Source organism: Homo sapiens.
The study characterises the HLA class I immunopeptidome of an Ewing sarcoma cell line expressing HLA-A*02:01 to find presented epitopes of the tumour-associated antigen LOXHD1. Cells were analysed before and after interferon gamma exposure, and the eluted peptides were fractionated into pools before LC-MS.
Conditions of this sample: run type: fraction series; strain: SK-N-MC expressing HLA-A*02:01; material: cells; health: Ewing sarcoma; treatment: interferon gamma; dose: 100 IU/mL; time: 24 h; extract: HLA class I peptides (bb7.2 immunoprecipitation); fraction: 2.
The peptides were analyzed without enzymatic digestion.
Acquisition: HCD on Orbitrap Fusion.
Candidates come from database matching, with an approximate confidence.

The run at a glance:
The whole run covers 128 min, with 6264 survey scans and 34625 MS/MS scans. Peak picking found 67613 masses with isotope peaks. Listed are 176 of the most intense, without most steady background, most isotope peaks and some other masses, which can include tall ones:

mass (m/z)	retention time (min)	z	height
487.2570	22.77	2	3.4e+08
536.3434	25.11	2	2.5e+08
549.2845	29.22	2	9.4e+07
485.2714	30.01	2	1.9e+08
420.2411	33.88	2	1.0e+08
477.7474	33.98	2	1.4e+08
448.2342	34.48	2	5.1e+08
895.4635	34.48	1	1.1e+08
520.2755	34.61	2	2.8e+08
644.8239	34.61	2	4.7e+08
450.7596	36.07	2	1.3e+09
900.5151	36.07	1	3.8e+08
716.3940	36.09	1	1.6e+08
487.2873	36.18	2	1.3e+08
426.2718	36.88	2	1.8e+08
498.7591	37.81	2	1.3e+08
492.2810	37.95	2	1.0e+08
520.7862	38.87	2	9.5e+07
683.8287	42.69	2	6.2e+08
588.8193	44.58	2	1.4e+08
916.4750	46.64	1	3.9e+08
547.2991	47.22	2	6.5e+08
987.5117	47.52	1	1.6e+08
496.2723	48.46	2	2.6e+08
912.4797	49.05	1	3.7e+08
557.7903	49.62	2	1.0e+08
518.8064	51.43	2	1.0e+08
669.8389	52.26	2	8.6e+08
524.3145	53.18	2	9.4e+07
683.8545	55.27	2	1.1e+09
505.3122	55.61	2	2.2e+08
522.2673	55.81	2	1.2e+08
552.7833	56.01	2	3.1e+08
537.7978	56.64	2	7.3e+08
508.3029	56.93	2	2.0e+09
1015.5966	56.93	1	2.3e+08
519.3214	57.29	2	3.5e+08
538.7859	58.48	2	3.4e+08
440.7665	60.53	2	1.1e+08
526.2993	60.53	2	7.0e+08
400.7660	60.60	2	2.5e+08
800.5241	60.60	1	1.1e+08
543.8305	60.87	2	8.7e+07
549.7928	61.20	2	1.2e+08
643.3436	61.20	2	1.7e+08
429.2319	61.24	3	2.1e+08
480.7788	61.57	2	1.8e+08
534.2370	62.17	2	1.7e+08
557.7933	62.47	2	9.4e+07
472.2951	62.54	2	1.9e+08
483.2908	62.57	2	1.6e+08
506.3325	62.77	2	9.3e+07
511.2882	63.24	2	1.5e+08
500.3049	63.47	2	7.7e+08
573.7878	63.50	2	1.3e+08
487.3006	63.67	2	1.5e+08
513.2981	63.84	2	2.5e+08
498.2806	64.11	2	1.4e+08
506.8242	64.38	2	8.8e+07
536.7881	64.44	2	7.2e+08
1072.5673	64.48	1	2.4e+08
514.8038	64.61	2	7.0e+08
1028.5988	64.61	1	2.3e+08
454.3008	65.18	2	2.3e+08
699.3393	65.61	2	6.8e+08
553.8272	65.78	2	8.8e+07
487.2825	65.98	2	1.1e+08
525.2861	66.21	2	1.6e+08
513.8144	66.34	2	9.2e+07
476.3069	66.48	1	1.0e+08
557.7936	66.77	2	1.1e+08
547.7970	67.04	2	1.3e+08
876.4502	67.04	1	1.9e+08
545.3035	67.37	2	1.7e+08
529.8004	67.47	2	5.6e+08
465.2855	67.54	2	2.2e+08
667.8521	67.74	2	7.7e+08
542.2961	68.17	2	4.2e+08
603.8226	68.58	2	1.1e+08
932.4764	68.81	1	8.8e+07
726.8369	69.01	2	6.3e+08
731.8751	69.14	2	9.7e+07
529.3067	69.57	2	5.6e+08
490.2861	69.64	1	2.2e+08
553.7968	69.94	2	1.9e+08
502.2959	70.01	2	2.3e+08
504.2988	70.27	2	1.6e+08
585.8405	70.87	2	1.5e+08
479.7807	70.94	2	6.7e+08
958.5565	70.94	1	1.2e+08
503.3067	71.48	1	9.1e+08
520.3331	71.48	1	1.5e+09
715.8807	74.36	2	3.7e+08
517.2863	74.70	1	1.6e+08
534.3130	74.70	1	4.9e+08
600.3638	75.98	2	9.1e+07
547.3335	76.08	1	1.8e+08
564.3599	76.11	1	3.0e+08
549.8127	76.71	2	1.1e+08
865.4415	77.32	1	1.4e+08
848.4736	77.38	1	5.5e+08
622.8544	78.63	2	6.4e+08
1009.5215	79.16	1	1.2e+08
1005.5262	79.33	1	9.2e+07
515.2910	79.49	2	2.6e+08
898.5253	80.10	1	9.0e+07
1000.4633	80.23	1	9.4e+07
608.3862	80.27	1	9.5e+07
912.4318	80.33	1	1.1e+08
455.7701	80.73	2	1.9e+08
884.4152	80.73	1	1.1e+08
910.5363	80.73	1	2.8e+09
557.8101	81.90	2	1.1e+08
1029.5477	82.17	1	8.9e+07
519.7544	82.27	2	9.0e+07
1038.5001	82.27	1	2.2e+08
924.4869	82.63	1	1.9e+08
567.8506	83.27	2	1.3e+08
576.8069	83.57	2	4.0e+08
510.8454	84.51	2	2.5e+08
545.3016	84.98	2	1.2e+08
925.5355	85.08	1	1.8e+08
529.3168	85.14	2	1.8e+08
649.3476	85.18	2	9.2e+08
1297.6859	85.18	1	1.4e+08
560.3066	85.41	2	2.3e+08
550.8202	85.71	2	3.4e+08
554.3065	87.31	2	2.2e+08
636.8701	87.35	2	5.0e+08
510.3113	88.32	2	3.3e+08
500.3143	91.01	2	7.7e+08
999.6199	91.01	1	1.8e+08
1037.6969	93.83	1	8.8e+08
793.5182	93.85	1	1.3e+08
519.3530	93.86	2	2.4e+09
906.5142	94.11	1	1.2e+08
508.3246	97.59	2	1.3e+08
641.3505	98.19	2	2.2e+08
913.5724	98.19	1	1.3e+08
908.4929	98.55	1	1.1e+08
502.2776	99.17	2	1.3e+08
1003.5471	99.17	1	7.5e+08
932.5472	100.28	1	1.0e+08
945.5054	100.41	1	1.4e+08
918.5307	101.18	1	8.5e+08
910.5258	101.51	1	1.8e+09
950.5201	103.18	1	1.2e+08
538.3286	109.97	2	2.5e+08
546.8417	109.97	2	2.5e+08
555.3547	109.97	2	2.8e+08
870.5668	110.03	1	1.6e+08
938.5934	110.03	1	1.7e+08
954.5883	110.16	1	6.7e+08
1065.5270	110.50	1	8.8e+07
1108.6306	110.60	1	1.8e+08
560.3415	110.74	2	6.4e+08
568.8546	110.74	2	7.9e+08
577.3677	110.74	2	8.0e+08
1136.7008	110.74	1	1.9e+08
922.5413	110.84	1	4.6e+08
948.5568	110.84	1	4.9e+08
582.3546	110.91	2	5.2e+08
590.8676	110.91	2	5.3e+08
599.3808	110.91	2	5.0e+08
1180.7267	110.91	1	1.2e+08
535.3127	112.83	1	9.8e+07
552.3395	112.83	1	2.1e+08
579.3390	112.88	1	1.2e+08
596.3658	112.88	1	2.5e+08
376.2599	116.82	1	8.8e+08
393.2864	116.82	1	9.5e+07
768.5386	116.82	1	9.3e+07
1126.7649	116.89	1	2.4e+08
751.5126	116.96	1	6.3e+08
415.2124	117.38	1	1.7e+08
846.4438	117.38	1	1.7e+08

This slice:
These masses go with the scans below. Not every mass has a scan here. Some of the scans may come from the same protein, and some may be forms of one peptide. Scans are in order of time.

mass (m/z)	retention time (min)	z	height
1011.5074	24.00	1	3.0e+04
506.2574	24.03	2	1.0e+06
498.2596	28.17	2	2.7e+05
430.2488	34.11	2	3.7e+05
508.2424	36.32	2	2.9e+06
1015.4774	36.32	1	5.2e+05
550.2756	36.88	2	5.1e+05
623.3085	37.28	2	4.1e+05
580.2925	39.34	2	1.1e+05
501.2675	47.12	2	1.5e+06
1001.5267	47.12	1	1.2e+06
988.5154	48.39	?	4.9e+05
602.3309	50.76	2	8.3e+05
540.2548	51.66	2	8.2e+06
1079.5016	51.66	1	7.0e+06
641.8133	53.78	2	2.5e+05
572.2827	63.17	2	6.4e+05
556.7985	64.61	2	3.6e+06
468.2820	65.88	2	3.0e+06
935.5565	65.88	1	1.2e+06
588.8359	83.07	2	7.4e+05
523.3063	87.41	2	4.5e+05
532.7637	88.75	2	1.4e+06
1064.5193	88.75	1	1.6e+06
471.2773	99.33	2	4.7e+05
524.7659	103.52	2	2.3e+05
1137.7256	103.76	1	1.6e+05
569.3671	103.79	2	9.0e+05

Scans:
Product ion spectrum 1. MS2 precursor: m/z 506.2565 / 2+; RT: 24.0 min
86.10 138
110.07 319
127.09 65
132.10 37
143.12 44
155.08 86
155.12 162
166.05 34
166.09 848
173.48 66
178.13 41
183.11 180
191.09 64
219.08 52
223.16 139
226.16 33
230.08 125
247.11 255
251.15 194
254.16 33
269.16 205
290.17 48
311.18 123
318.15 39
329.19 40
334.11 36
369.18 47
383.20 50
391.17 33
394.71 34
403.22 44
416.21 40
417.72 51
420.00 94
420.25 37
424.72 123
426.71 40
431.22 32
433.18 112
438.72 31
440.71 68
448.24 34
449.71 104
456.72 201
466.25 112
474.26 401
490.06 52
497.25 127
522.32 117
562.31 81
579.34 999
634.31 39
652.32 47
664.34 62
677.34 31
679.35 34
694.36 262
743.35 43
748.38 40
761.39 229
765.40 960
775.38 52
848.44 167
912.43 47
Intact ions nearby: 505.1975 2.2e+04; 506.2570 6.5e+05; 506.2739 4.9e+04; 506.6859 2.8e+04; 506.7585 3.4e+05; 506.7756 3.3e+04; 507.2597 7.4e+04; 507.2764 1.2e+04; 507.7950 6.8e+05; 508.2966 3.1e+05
Best match: VM(ox)ADGPRHL [very strong]
Source protein: Serine/threonine-protein kinase SIK2 (SIK2, Q9H0K1)
Marked peaks:
ion	m/z
L/I immonium	86.10
H immonium	110.07
internal-GP-28	127.09
y1	132.10
internal-GP	155.08
b2-64	183.11
internal-M(ox)A-28	191.09
internal-M(ox)A	219.08
b2	247.11
y2-18	251.15
internal-PR	254.16
y2	269.16
y5^2	290.17
internal-GPR	311.18
b3	318.15
internal-M(ox)AD	334.11
b4-64	369.18
y7^2	383.20
y8-64^2	424.72
b4	433.18
b8^2	440.71
internal-GPRH	448.24
y8^2	456.72
precursor-64^2	474.26
precursor-18^2	497.25
y4	522.32
y5-17	562.31
y5	579.34
y6-17	677.34
b7-64	679.35
y6	694.36
b7	743.35
y7-17	748.38
y7	765.40
y8-64	848.44
y8	912.43

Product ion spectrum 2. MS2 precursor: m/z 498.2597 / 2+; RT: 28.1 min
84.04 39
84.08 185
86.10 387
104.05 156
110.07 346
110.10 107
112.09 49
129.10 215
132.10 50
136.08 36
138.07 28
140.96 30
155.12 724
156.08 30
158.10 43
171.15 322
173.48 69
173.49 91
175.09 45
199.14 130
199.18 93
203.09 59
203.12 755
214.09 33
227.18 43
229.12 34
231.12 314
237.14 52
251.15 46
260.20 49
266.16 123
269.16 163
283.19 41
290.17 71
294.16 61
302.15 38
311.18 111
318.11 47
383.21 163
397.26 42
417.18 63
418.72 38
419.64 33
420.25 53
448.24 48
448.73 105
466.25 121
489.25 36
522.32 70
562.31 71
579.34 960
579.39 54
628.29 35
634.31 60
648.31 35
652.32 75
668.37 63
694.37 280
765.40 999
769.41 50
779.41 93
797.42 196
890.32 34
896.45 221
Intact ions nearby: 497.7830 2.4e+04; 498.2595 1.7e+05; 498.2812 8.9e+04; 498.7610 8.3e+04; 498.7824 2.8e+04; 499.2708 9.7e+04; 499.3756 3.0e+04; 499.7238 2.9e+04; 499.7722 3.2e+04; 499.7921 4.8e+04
Compared with scan 1, this peptide measures about 15.99 Da lighter. Shared peaks include scan 1's y1, y2, y4, y5, y5^2, y6, y7 and y7^2. Moved by the same mass, divided by the ion's charge: that scan's b2 to 231.12, b3 to 302.15, b4 to 417.18, y8 to 896.45, y8^2 to 448.73.
Best match: VMADGPRHL [very strong]
Source protein: Serine/threonine-protein kinase SIK2 (SIK2, Q9H0K1)
Marked peaks:
ion	m/z
L/I immonium	86.10
M immonium	104.05
H immonium	110.07
R-17 immonium	112.09
y1	132.10
internal-MA-28	175.09
internal-MA	203.09
a2	203.12
b2	231.12
y2-18	251.15
y2	269.16
y5^2	290.17
b3	302.15
internal-GPR	311.18
internal-MAD	318.11
y7^2	383.21
b4	417.18
internal-GPRH	448.24
y8^2	448.73
precursor-18^2	489.25
y4	522.32
y5-17	562.31
y5	579.34
y6	694.37
y7	765.40
y8	896.45

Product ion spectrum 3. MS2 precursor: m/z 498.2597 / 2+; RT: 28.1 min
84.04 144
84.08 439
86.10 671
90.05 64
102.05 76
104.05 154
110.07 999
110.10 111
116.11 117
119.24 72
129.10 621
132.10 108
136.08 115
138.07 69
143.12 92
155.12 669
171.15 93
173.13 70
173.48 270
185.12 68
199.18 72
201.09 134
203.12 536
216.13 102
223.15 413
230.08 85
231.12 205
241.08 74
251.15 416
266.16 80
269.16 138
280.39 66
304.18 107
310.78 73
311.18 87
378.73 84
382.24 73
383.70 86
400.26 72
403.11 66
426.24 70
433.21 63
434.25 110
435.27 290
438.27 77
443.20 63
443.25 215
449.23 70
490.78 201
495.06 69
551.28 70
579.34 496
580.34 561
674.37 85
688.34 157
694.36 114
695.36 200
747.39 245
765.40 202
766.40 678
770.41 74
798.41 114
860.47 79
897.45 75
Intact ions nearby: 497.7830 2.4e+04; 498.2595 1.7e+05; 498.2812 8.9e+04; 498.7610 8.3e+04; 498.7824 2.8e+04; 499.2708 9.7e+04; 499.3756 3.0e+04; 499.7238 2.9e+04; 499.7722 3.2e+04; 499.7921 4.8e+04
Same precursor as scan 2 and at about the same time. Shared peaks include scan 2's b2, y1, y2, y5, y6 and y7.
Best match: VMADGPRHL [very strong]
Source protein: Serine/threonine-protein kinase SIK2 (SIK2, Q9H0K1)
Marked peaks:
ion	m/z
L/I immonium	86.10
M immonium	104.05
H immonium	110.07
y1	132.10
a2	203.12
b2	231.12
y2-18	251.15
y2	269.16
internal-GPR	311.18
y5	579.34
y6	694.36
y7-18	747.39
y7	765.40

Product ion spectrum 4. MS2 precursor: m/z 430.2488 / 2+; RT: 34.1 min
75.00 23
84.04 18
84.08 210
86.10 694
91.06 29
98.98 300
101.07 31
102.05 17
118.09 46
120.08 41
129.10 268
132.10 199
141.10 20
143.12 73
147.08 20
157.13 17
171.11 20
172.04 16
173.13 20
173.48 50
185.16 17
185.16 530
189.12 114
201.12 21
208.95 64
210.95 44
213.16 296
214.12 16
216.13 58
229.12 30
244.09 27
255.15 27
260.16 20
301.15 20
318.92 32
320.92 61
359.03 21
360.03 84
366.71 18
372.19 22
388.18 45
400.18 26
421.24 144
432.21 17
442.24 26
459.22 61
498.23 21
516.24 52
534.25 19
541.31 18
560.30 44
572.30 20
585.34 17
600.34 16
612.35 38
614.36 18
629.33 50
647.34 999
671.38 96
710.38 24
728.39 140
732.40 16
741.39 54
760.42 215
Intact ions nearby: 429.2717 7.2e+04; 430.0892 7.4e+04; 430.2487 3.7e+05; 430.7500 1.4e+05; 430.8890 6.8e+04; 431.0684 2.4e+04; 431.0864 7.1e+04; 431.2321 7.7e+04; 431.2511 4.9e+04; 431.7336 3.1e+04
Best match: VLSKGDAGL [very strong]
Source protein: Indoleamine 2,3-dioxygenase 1 (IDO1, P14902)
Marked peaks:
ion	m/z
K-17 immonium	84.08
L/I immonium	86.10
y1	132.10
y2-18	171.11
internal-LS-28	173.13
a2	185.16
y2	189.12
internal-LS	201.12
b2	213.16
internal-SK	216.13
internal-GDA	244.09
y3	260.16
internal-KGD	301.15
internal-KGDA	372.19
internal-SKGD	388.18
precursor-18^2	421.24
y5	432.21
y6	560.30
b6	600.34
y7-18	629.33
y7	647.34
b7	671.38
b8-18	710.38
b8	728.39
y8	760.42

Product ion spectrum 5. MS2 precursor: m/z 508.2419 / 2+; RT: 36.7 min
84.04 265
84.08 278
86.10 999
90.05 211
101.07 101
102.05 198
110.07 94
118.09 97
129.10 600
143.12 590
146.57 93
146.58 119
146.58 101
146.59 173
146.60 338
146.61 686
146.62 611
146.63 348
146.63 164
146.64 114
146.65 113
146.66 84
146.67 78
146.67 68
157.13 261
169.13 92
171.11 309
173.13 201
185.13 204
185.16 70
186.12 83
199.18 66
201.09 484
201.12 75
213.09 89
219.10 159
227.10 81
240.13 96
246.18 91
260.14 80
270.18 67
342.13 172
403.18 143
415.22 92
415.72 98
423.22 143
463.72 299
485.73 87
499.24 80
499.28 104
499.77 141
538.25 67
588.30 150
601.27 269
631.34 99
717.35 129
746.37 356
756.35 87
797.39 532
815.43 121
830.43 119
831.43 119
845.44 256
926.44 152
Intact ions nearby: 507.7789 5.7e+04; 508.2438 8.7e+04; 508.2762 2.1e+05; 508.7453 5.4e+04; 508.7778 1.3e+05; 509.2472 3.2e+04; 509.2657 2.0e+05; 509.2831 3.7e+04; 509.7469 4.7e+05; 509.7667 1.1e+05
Best match: KMPDEPVEA [very strong]
Source protein: Bromodomain-containing protein 3 (BRD3, Q15059)
Marked peaks:
ion	m/z
E-18 immonium	84.04
K-17 immonium	84.08
y1	90.05
E immonium	102.05
y2-18	201.09
y2	219.10
b2	260.14
y4	415.22
b8^2	463.72
precursor-18^2	499.24
b5	601.27
y7	756.35
b7	797.39
b8	926.44
Further peaks fit a co-eluting peptide: GLVDEQQKV (2+), giving y1 118.09, b2 171.11, y2 246.18, b3 270.18, y5 631.34, y6 746.37, y7 845.44

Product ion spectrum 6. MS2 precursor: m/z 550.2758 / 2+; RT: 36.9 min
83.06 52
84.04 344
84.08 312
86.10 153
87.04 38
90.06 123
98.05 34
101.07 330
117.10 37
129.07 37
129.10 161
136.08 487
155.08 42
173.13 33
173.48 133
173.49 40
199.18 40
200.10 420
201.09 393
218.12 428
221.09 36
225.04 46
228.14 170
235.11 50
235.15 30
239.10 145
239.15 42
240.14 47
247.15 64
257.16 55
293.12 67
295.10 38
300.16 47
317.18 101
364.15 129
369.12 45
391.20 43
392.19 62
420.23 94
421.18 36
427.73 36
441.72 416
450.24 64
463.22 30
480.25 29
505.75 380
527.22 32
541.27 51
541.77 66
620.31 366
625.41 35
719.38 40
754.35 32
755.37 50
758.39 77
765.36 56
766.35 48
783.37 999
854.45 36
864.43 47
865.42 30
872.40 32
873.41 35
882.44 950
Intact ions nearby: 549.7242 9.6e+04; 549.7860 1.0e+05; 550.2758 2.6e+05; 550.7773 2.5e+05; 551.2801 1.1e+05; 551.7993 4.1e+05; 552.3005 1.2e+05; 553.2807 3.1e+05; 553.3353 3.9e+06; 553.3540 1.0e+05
Best match: KQYEAYVQA [very strong]
Source protein: Pre-mRNA-splicing regulator WTAP (WTAP, Q15007)
Marked peaks:
ion	m/z
E-18 immonium	84.04
K-17 immonium	84.08
y1	90.06
Q immonium	101.07
Y immonium	136.08
y2-18	200.10
y2-17	201.09
y2	218.12
internal-VQ	228.14
internal-AY	235.11
b2-18	239.15
b2-17	240.14
b2	257.16
internal-YE	293.12
y3-17	300.16
y3	317.18
internal-YEA	364.15
internal-YVQ	391.20
b6^2	392.19
b3	420.23
internal-QYE	421.18
b7^2	441.72
y4-17	463.22
y4	480.25
b8^2	505.75
internal-YEAY	527.22
precursor-18^2	541.27
precursor-17^2	541.77
b5	620.31
a6	755.37
b6-18	765.36
b6-17	766.35
b6	783.37
a7	854.45
b7-18	864.43
b7-17	865.42
b7	882.44

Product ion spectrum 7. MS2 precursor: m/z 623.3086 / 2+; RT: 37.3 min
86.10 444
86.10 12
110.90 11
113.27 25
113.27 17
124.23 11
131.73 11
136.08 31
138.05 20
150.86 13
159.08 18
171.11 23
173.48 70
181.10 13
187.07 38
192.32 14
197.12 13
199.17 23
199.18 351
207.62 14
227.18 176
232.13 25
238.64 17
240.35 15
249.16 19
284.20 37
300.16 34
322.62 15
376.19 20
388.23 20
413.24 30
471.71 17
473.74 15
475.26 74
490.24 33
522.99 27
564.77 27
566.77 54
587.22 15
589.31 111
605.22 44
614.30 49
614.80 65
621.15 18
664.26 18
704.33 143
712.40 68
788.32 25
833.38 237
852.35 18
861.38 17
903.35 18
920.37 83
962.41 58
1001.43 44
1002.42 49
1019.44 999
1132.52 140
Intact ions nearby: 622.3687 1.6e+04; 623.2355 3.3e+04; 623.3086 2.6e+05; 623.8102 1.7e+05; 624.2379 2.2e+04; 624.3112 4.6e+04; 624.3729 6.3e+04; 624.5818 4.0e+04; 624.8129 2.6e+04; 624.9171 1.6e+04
Best match: ILGEEDNSRNV [very strong]
Source protein: Serpin B8 (SERPINB8, P50452)
Marked peaks:
ion	m/z
L/I immonium	86.10
internal-GE-28	159.08
internal-LG	171.11
internal-GE	187.07
a2	199.18
b2	227.18
y2	232.13
b3	284.20
internal-LGE	300.16
y3	388.23
b4	413.24
y4	475.26
b10^2	564.77
y10^2	566.77
y5	589.31
precursor-18^2	614.30
precursor-17^2	614.80
y6	704.33
y7	833.38
y8	962.41
y9-18	1001.43
y9-17	1002.42
y9	1019.44
y10	1132.52

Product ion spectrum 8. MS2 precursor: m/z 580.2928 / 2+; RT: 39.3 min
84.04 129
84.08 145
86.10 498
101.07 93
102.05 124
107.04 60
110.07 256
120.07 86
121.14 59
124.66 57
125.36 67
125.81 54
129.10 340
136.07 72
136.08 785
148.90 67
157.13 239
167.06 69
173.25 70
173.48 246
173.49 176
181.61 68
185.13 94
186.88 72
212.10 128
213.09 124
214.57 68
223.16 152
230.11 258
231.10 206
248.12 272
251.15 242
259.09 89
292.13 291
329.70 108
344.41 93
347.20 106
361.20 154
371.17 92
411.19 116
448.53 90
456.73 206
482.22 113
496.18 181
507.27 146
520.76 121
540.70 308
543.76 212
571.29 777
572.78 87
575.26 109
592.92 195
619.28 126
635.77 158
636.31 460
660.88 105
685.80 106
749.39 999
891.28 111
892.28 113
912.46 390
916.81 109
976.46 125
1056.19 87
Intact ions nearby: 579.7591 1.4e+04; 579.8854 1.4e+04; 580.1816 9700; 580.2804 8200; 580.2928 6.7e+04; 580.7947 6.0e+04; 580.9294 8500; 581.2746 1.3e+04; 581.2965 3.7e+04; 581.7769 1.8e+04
Best match: HLQQEIYQT [very strong]
Source protein: Tectonic-3 (TCTN3, Q6NUS6)
Marked peaks:
ion	m/z
E-18 immonium	84.04
L/I immonium	86.10
Q immonium	101.07
y1-18	102.05
H immonium	110.07
y1	120.07
Y immonium	136.08
a2	223.16
y2-18	230.11
y2-17	231.10
y2	248.12
b2	251.15
internal-YQ	292.13
b3-18	361.20
y3	411.19
b7^2	456.73
b4	507.27
b8^2	520.76
precursor-18^2	571.29
b5-17	619.28
b5	636.31
b6	749.39
b7	912.46

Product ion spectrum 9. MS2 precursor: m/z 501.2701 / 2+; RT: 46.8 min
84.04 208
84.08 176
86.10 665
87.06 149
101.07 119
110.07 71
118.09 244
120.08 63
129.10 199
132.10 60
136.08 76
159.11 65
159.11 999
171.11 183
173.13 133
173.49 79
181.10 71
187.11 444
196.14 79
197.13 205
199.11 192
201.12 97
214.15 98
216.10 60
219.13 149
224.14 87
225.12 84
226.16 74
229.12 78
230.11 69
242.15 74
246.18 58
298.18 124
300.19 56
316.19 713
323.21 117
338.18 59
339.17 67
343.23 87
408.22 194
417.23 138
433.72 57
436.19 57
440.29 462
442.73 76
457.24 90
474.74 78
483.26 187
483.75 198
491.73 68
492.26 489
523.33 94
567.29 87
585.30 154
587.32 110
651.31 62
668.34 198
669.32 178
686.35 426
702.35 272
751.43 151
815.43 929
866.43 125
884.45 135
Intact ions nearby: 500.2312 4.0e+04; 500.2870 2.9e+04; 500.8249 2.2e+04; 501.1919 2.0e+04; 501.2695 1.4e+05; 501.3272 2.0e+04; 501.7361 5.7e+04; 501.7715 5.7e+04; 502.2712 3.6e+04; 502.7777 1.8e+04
Best match: SVIDM(ox)PPKV [very strong]
Source protein: Rho GTPase-activating protein 32 (ARHGAP32, A7KAX9)
Marked peaks:
ion	m/z
K-17 immonium	84.08
L/I immonium	86.10
y1	118.09
a2	159.11
b2	187.11
internal-ID-28	201.12
internal-PK	226.16
internal-ID	229.12
y2	246.18
b3	300.19
internal-PPK	323.21
y3	343.23
y7^2	408.22
b8-18^2	433.72
y4	440.29
b8^2	442.73
precursor-18^2	492.26
y5-64	523.33
y5	587.32
y6	702.35
y7-64	751.43
y7	815.43
b8-18	866.43
b8	884.45

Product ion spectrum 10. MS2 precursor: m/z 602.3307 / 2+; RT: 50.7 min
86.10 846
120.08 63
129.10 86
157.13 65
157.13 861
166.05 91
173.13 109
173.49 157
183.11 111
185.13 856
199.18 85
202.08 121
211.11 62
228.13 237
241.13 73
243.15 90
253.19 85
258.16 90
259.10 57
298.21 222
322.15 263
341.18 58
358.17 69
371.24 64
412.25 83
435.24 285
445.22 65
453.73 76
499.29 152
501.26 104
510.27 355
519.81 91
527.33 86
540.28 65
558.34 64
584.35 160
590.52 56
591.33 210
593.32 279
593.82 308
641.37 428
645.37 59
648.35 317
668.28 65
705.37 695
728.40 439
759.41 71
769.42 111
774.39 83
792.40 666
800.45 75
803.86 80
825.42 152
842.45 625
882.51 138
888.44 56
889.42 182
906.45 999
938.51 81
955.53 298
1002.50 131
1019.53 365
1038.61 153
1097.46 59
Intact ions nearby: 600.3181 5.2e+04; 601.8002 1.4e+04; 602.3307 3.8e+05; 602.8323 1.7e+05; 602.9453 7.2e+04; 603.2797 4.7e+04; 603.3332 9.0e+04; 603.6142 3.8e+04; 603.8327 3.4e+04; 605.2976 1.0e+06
Best match: ALLNSGGGVIRM(ox) [very strong]
Source protein: Schlafen family member 11 (SLFN11, Q7Z7L1)
Marked peaks:
ion	m/z
L/I immonium	86.10
a2	157.13
y1	166.05
b2	185.13
internal-NS	202.08
internal-LN	228.13
y2-64	258.16
internal-NSG	259.10
b3	298.21
y2	322.15
y3-64	371.24
b4	412.25
y3	435.24
y9^2	453.73
b5	499.29
y10-18^2	501.26
y10^2	510.27
b11^2	519.81
y5-64	527.33
y6-64	584.35
y5	591.33
precursor-18^2	593.32
precursor-17^2	593.82
y7-64	641.37
y6	648.35
y7	705.37
y8-64	728.40
b9	769.42
y8-18	774.39
y8	792.40
y9-64	842.45
b10	882.51
y9-18	888.44
y9-17	889.42
y9	906.45
y10-64	955.53
y10-17	1002.50
y10	1019.53
b11	1038.61

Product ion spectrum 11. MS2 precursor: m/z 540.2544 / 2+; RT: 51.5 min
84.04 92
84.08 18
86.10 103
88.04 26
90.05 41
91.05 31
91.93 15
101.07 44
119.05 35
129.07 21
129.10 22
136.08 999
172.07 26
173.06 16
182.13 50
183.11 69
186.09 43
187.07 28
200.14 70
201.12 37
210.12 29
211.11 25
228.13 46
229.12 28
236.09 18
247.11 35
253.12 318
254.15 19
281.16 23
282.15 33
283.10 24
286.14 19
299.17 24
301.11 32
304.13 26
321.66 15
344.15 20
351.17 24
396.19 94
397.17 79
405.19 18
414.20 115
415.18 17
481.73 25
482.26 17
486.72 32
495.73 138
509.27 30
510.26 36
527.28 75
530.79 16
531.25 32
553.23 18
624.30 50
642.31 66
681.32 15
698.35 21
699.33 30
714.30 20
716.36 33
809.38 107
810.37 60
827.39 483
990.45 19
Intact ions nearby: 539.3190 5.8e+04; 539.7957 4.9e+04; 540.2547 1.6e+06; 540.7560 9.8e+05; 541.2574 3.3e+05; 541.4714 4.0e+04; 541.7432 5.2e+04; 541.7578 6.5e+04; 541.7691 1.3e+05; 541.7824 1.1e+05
Best match: QVADIDGQYA [very strong]
Source protein: Catenin beta-1 (CTNNB1, P35222)
Marked peaks:
ion	m/z
Q-17 immonium	84.04
L/I immonium	86.10
D immonium	88.04
y1	90.05
a1	101.07
Y immonium	136.08
internal-DG	173.06
internal-GQ	186.09
internal-AD	187.07
a2	200.14
internal-DI-28	201.12
b2-18	210.12
b2-17	211.11
b2	228.13
internal-DI	229.12
y2	253.12
b3-18	281.16
b3-17	282.15
internal-VAD	286.14
b3	299.17
internal-DGQ	301.11
internal-DID	344.15
b4-18	396.19
b4-17	397.17
b4	414.20
internal-ADID	415.18
b5-18	509.27
b5-17	510.26
b5	527.28
precursor-18^2	531.25
y5	553.23
b6-18	624.30
b6	642.31
b7-18	681.32
b7	699.33
b8-18	809.38
b8	827.39
b9	990.45

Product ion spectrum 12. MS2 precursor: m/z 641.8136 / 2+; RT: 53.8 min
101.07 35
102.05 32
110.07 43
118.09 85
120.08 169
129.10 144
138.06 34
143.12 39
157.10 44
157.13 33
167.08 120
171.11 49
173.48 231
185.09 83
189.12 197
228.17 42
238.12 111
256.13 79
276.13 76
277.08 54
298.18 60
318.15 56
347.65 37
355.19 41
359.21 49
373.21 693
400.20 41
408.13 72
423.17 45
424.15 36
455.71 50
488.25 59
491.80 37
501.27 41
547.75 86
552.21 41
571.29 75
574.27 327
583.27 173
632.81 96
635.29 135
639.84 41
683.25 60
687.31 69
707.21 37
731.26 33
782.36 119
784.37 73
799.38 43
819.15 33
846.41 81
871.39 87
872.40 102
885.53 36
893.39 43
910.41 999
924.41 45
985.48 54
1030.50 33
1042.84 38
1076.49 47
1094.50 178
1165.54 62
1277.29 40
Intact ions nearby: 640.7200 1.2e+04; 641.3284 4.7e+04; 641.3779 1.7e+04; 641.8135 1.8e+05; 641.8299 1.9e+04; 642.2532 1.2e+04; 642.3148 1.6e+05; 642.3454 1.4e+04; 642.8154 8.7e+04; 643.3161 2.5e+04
Best match: KVMEM(ox)FQPSAV [strong]
Source protein: Histone deacetylase 1 (HDAC1, Q13547)
Marked peaks:
ion	m/z
Q immonium	101.07
E immonium	102.05
y1	118.09
F immonium	120.08
internal-PS-28	157.10
internal-PS-18	167.08
y2-18	171.11
internal-PS	185.09
y2	189.12
b2	228.17
internal-PSA-18	238.12
internal-PSA	256.13
internal-FQ	276.13
internal-EM(ox)	277.08
b5^2	318.15
y4-18	355.19
b3	359.21
y4	373.21
internal-MEM(ox)	408.13
internal-M(ox)FQ	423.17
internal-EM(ox)F	424.15
b7^2	455.71
b4	488.25
y5	501.27
b9^2	547.75
internal-EM(ox)FQ	552.21
b5-64	571.29
b10-18^2	574.27
b10^2	583.27
precursor-18^2	632.81
b5	635.29
b6	782.36
b7-64	846.41
b7-17	893.39
b7	910.41
y8	924.41
b9-64	1030.50
b9-18	1076.49
b9	1094.50
b10	1165.54

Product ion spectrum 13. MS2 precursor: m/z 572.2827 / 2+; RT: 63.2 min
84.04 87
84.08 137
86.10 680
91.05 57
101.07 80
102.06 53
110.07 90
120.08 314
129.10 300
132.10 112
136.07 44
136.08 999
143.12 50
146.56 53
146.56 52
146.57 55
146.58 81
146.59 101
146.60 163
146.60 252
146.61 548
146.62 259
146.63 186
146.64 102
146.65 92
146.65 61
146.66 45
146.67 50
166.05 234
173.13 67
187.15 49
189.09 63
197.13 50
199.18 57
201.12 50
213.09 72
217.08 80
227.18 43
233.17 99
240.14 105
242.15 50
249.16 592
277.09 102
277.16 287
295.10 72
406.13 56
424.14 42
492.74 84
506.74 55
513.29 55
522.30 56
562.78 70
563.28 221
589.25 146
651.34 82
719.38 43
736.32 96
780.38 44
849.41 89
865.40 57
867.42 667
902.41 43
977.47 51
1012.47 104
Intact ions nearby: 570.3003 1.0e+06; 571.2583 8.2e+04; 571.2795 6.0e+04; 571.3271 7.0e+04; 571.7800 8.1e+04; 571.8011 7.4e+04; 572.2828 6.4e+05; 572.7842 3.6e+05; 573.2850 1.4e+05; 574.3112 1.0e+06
Best match: YLSEEKDFL [very strong]
Source protein: Thyrotropin-releasing hormone-degrading ectoenzyme (TRHDE, Q9UKU6)
Marked peaks:
ion	m/z
E-18 immonium	84.04
K-17 immonium	84.08
L/I immonium	86.10
E immonium	102.06
F immonium	120.08
y1	132.10
Y immonium	136.08
internal-LS-28	173.13
internal-SE-28	189.09
internal-LS	201.12
internal-SE	217.08
a2	249.16
b2	277.16
b8^2	506.74
y4	522.30
precursor-18^2	563.28
y5	651.34
y6	780.38
y7-18	849.41
b7	865.40
y7	867.42
b8	1012.47

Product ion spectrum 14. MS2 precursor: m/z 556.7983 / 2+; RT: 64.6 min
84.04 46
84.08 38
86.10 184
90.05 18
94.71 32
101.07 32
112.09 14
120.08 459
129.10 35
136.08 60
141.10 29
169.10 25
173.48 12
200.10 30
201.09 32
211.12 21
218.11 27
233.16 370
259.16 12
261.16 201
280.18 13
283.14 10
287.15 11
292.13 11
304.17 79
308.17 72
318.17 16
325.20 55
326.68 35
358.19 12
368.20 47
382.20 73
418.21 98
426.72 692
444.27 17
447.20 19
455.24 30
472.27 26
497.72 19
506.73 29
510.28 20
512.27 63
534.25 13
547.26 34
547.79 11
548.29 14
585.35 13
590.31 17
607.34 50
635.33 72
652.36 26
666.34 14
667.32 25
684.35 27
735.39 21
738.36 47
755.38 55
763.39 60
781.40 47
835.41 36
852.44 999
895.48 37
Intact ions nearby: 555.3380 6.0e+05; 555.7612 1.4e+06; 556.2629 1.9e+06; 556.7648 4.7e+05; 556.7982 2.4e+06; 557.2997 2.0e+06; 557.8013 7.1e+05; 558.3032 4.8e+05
Best match: FLPARFYQA [very strong]
Source protein: 1-acyl-sn-glycerol-3-phosphate acyltransferase epsilon (AGPAT5, Q9NUQ2)
Marked peaks:
ion	m/z
Q-17 immonium	84.04
L/I immonium	86.10
y1	90.05
Q immonium	101.07
R-17 immonium	112.09
F immonium	120.08
Y immonium	136.08
internal-PA-28	141.10
internal-PA	169.10
y2-18	200.10
y2-17	201.09
y2	218.11
a2	233.16
b2	261.16
internal-YQ	292.13
internal-PAR	325.20
y7-17^2	418.21
y7^2	426.72
internal-PARF	472.27
b8^2	512.27
precursor-18^2	547.79
precursor-17^2	548.29
b5	585.35
internal-PARFY	635.33
y5-17	667.32
y5	684.35
y6-17	738.36
y6	755.38
internal-PARFYQ	763.39
y7-17	835.41
y7	852.44
b7	895.48

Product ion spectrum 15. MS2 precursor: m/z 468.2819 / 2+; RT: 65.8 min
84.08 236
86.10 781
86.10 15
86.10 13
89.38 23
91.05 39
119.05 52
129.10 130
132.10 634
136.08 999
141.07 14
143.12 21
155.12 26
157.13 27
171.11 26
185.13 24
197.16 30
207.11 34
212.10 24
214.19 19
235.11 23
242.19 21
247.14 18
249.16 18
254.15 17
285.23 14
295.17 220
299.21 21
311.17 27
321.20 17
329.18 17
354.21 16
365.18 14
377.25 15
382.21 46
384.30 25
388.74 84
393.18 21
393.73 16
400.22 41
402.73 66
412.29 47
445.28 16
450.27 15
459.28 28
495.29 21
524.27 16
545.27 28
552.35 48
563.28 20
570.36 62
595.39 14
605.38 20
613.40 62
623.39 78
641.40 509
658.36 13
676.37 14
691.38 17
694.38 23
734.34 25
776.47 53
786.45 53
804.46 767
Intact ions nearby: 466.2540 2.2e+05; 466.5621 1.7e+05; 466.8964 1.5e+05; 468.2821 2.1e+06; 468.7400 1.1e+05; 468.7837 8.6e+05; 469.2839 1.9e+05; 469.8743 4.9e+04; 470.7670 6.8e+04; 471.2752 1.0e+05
Best match: KLGLGTAYI [very strong]
Source protein: Dolichol-phosphate mannosyltransferase subunit 1 (DPM1, O60762)
Marked peaks:
ion	m/z
K-17 immonium	84.08
L/I immonium	86.10
y1	132.10
Y immonium	136.08
internal-LG-28	143.12
internal-LG	171.11
internal-AY-28	207.11
a2	214.19
internal-AY	235.11
b2	242.19
y2	295.17
b3	299.21
b7^2	321.20
internal-GLGT	329.18
a4	384.30
internal-GTAY	393.18
b8-18^2	393.73
b8^2	402.73
b4	412.29
precursor-18^2	459.28
y5	524.27
b6-18	552.35
b6	570.36
a7	613.40
b7-18	623.39
b7	641.40
y7-18	676.37
y7	694.38
a8	776.47
b8-18	786.45
b8	804.46

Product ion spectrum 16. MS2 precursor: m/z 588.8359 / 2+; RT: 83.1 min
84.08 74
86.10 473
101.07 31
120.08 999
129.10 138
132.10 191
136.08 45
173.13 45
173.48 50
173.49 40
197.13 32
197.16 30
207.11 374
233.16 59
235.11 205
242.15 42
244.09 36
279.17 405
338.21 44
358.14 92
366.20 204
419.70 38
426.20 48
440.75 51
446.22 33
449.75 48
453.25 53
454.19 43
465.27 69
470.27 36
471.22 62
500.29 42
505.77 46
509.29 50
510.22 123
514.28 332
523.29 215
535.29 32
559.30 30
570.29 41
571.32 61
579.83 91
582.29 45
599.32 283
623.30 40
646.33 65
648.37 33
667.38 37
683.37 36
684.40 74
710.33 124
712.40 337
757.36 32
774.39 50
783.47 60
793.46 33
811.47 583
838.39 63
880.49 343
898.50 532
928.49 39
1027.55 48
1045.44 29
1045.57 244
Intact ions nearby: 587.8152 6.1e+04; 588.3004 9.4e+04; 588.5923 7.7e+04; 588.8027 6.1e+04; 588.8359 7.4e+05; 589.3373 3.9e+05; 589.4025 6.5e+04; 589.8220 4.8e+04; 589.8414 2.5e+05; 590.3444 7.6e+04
Best match: KLGGNEIVSFL [very strong]
Source protein: Dolichol-phosphate mannosyltransferase subunit 1 (DPM1, O60762)
Marked peaks:
ion	m/z
K-17 immonium	84.08
L/I immonium	86.10
F immonium	120.08
y1	132.10
internal-SF-28	207.11
internal-SF	235.11
internal-NE	244.09
y2	279.17
internal-GGNE	358.14
y3	366.20
b9-18^2	440.75
b9^2	449.75
b5-17	453.25
y4	465.27
b5	470.27
b10-18^2	514.28
b10^2	523.29
a6	571.32
precursor-18^2	579.83
b6-17	582.29
b6	599.32
a7	684.40
b7	712.40
a8	783.47
b8-18	793.46
b8	811.47
b9-18	880.49
b9	898.50
b10-18	1027.55
b10	1045.57

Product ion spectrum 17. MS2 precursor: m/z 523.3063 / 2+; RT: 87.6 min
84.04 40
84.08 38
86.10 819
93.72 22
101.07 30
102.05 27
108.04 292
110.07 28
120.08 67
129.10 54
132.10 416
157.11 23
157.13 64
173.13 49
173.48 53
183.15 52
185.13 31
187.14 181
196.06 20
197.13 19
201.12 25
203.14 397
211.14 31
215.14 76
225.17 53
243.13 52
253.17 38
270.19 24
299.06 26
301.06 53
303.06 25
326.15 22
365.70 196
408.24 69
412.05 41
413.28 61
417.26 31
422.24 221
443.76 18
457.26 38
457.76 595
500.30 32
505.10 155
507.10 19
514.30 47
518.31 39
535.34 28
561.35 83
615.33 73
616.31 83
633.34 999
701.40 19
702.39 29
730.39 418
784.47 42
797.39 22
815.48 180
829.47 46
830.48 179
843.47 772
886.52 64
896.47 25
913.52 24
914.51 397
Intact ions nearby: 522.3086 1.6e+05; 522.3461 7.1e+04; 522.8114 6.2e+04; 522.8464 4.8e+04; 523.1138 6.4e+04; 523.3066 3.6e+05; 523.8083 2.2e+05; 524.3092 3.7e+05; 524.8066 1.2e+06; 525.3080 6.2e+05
Best match: RLFTDPLAL [very strong]
Source protein: Signal-induced proliferation-associated protein 1 (SIPA1, Q96FS4)
Marked peaks:
ion	m/z
L/I immonium	86.10
F immonium	120.08
y1	132.10
internal-PL-28	183.15
y2-18	185.13
y2	203.14
internal-PL	211.14
b2-17	253.17
b2	270.19
b6^2	365.70
y4	413.28
b3	417.26
b7^2	422.24
b8^2	457.76
b4-18	500.30
precursor-18^2	514.30
b4	518.31
b5-18	615.33
b5-17	616.31
b5	633.34
a6	702.39
b6	730.39
a7	815.48
b7	843.47
a8	886.52
b8	914.51

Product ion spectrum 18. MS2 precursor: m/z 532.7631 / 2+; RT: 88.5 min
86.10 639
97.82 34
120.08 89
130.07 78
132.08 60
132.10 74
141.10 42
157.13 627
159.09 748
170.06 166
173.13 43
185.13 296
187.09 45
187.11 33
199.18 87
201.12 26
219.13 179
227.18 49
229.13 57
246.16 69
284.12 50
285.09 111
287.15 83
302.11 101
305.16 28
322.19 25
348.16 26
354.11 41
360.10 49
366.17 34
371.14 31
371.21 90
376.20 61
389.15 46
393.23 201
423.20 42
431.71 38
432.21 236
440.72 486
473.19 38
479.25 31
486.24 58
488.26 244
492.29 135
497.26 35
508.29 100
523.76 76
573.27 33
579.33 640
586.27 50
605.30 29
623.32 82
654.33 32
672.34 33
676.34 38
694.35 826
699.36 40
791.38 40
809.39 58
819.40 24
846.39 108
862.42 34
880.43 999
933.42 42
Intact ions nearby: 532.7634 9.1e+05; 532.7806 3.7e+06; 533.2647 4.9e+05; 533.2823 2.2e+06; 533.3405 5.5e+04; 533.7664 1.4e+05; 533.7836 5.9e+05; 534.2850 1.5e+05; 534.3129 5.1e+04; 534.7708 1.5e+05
Best match: LLDDELM(ox)SL [very strong]
Source protein: ADP-ribosylation factor-binding protein GGA1 (GGA1, Q9UJY5)
Marked peaks:
ion	m/z
L/I immonium	86.10
y1	132.10
a2	199.18
y2-18	201.12
y2	219.13
b2	227.18
y3-18	348.16
y3	366.17
y4	479.25
b5	586.27
b6	699.36
b7	846.39
b8	933.42

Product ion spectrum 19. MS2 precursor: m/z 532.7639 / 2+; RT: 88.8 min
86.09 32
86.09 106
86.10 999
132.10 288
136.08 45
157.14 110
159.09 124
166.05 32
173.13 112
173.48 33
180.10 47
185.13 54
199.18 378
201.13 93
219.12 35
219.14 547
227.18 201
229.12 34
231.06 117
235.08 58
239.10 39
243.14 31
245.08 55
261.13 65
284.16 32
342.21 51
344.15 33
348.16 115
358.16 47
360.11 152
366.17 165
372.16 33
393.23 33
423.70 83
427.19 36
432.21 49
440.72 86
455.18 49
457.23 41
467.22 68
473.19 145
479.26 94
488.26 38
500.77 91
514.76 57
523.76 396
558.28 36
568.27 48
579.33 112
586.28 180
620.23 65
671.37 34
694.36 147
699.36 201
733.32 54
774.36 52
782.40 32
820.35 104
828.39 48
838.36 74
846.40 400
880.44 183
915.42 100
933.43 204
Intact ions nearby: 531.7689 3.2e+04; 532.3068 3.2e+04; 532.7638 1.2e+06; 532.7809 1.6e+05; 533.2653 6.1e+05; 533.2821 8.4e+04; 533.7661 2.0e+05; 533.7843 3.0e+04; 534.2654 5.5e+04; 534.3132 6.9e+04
Same precursor as scan 18 and at about the same time. Recurring here: that scan's b5, b6, b7, b8, y1, y2, y3 and y4.
Best match: LLDDELM(ox)SL [very strong]
Source protein: ADP-ribosylation factor-binding protein GGA1 (GGA1, Q9UJY5)
Marked peaks:
ion	m/z
L/I immonium	86.10
y1	132.10
a2	199.18
y2-18	201.13
y2	219.14
b2	227.18
internal-LD	229.12
internal-DD	231.06
internal-M(ox)S	235.08
internal-EL	243.14
internal-DE	245.08
internal-LM(ox)	261.13
b3	342.21
internal-LDD	344.15
y3-18	348.16
internal-DEL	358.16
internal-DDE	360.11
y3	366.17
b4	457.23
internal-LDDE	473.19
y4	479.26
precursor-64^2	500.77
precursor-18^2	523.76
a5	558.28
b5-18	568.27
b5	586.28
a6	671.37
b6	699.36
y7-64	774.36
b7-64	782.40
y7-18	820.35
b7-18	828.39
y7	838.36
b7	846.40
b8-18	915.42
b8	933.43

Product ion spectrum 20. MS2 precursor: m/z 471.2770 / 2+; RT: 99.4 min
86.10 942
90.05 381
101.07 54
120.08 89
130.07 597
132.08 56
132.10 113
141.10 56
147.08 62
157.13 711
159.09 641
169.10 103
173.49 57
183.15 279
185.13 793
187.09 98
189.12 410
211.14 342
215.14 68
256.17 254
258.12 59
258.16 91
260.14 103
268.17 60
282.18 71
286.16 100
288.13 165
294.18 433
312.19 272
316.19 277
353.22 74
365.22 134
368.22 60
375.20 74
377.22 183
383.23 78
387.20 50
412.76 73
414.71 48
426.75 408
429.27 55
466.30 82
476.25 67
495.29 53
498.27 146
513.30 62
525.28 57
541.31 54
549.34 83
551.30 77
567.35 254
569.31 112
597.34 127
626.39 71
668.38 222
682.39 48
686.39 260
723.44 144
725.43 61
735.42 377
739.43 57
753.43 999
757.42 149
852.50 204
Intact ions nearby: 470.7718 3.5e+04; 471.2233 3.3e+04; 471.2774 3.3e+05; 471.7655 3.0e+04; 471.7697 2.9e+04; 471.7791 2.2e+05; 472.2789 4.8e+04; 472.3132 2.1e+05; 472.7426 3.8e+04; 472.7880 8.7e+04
Best match: ALAPLTWVA [very strong]
Source protein: Calcium homeostasis modulator protein 6 (CALHM6, Q5R3K3)
Marked peaks:
ion	m/z
L/I immonium	86.10
y1	90.05
internal-AP-28	141.10
a2	157.13
W immonium	159.09
internal-AP	169.10
internal-PL-28	183.15
b2	185.13
y2	189.12
internal-PL	211.14
internal-LT	215.14
b3	256.17
internal-WV-28	258.16
internal-TW-28	260.14
internal-LAP	282.18
internal-WV	286.16
internal-TW	288.13
internal-PLT-18	294.18
internal-PLT	312.19
b4	353.22
y3	375.20
internal-APLT	383.23
internal-TWV	387.20
b5	466.30
y4	476.25
internal-PLTW	498.27
b6-18	549.34
b6	567.35
internal-PLTWV	597.34
y6-18	668.38
y6	686.39
a7	725.43
b7-18	735.42
b7	753.43
y7	757.42
b8	852.50

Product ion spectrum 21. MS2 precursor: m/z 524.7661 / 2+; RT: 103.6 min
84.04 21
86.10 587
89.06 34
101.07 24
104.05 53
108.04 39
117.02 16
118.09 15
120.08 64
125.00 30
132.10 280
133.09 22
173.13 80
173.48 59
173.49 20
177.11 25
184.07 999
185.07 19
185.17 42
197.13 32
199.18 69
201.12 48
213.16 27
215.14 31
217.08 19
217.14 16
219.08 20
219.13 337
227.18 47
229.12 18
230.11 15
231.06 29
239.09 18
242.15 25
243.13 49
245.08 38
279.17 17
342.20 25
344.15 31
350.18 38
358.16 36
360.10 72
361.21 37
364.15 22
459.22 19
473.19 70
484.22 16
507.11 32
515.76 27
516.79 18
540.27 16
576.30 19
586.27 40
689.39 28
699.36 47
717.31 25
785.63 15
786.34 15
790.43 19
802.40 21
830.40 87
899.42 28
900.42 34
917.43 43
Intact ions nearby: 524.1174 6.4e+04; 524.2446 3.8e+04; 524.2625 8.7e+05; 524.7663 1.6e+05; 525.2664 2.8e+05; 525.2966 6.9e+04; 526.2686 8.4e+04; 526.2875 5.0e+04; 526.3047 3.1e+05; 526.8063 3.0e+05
Best match: IDEEVLMSL [weak]; LLDDELMSL [weak]
Marked peaks for the first candidate:
ion	m/z
E-18 immonium	84.04
L/I immonium	86.10
M immonium	104.05
y1	132.10
internal-VL-28	185.17
a2	201.12
internal-VL	213.16
internal-DE-28	217.08
internal-MS	219.08
y2	219.13
b2	229.12
internal-DE	245.08
internal-EVL	342.20
y3	350.18
b3	358.16
internal-DEEV	473.19
precursor-18^2	515.76
b5	586.27
b6	699.36
y7-18	802.40
b7	830.40
b8-18	899.42
b8	917.43

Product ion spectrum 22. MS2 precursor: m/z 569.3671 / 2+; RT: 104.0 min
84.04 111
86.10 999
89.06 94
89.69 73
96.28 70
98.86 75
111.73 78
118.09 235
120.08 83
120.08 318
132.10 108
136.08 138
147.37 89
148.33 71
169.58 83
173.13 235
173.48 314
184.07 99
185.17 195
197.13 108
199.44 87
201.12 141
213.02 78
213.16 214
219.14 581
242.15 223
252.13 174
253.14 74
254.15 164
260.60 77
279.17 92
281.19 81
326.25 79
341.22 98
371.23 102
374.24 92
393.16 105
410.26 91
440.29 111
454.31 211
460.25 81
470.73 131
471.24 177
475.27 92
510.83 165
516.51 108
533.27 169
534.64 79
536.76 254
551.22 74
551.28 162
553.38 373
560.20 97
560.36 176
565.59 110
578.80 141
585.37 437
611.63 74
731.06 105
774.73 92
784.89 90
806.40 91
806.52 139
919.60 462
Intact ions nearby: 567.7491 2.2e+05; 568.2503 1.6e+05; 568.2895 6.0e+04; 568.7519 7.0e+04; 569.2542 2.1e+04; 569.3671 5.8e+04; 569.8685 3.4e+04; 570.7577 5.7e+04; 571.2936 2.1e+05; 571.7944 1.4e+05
Best match: VILQVPVGLTV [very strong]
Source protein: GPI alpha-1,4-mannosyltransferase I, stabilizing subunit (PIGX, Q8TBF5)
Marked peaks:
ion	m/z
Q-17 immonium	84.04
L/I immonium	86.10
y1	118.09
a2	185.17
internal-VP	197.13
y2-18	201.12
b2	213.16
y2	219.14
internal-LQ	242.15
internal-PVG	254.15
b3	326.25
internal-LQV	341.22
y4-18	371.23
b4	454.31
b5	553.38
precursor-18^2	560.36
y6	585.37
b8	806.52
b9	919.60

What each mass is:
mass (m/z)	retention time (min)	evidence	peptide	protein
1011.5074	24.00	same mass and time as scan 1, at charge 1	VM(ox)ADGPRHL	SIK2
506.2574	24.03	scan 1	VM(ox)ADGPRHL	SIK2
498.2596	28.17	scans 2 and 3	VMADGPRHL	SIK2
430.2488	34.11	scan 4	VLSKGDAGL	IDO1
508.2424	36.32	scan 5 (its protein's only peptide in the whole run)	KMPDEPVEA	BRD3 (rests on one peptide)
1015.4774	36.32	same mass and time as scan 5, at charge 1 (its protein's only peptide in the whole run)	KMPDEPVEA	BRD3 (rests on one peptide)
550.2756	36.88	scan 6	KQYEAYVQA	WTAP
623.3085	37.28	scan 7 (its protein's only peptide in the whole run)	ILGEEDNSRNV	SERPINB8 (rests on one peptide)
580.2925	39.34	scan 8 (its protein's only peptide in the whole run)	HLQQEIYQT	TCTN3 (rests on one peptide)
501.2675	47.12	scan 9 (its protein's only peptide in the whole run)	SVIDM(ox)PPKV	ARHGAP32 (rests on one peptide)
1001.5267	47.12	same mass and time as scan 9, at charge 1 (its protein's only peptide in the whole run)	SVIDM(ox)PPKV	ARHGAP32 (rests on one peptide)
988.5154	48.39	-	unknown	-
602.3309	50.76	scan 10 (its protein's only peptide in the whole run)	ALLNSGGGVIRM(ox)	SLFN11 (rests on one peptide)
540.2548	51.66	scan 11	QVADIDGQYA	CTNNB1
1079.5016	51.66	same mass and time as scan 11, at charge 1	QVADIDGQYA	CTNNB1
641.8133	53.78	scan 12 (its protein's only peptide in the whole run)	KVMEM(ox)FQPSAV	HDAC1 (rests on one peptide)
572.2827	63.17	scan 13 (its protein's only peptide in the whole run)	YLSEEKDFL	TRHDE (rests on one peptide)
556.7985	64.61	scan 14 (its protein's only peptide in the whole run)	FLPARFYQA	AGPAT5 (rests on one peptide)
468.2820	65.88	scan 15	KLGLGTAYI	DPM1
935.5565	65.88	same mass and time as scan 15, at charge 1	KLGLGTAYI	DPM1
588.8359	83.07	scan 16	KLGGNEIVSFL	DPM1
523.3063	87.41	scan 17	RLFTDPLAL	SIPA1
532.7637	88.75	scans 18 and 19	LLDDELM(ox)SL	GGA1
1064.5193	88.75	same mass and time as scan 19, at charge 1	LLDDELM(ox)SL	GGA1
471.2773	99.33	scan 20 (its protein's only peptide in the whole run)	ALAPLTWVA	CALHM6 (rests on one peptide)
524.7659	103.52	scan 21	IDEEVLMSL (only a guess)	-
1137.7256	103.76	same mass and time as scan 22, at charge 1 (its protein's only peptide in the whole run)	VILQVPVGLTV	PIGX (rests on one peptide)
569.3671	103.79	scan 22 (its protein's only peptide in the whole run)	VILQVPVGLTV	PIGX (rests on one peptide)

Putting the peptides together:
- Scans 15 and 16: 2 peptides of Dolichol-phosphate mannosyltransferase subunit 1 (DPM1, O60762). These scans cover residues 95-103 and 240-250 of its 260 residues.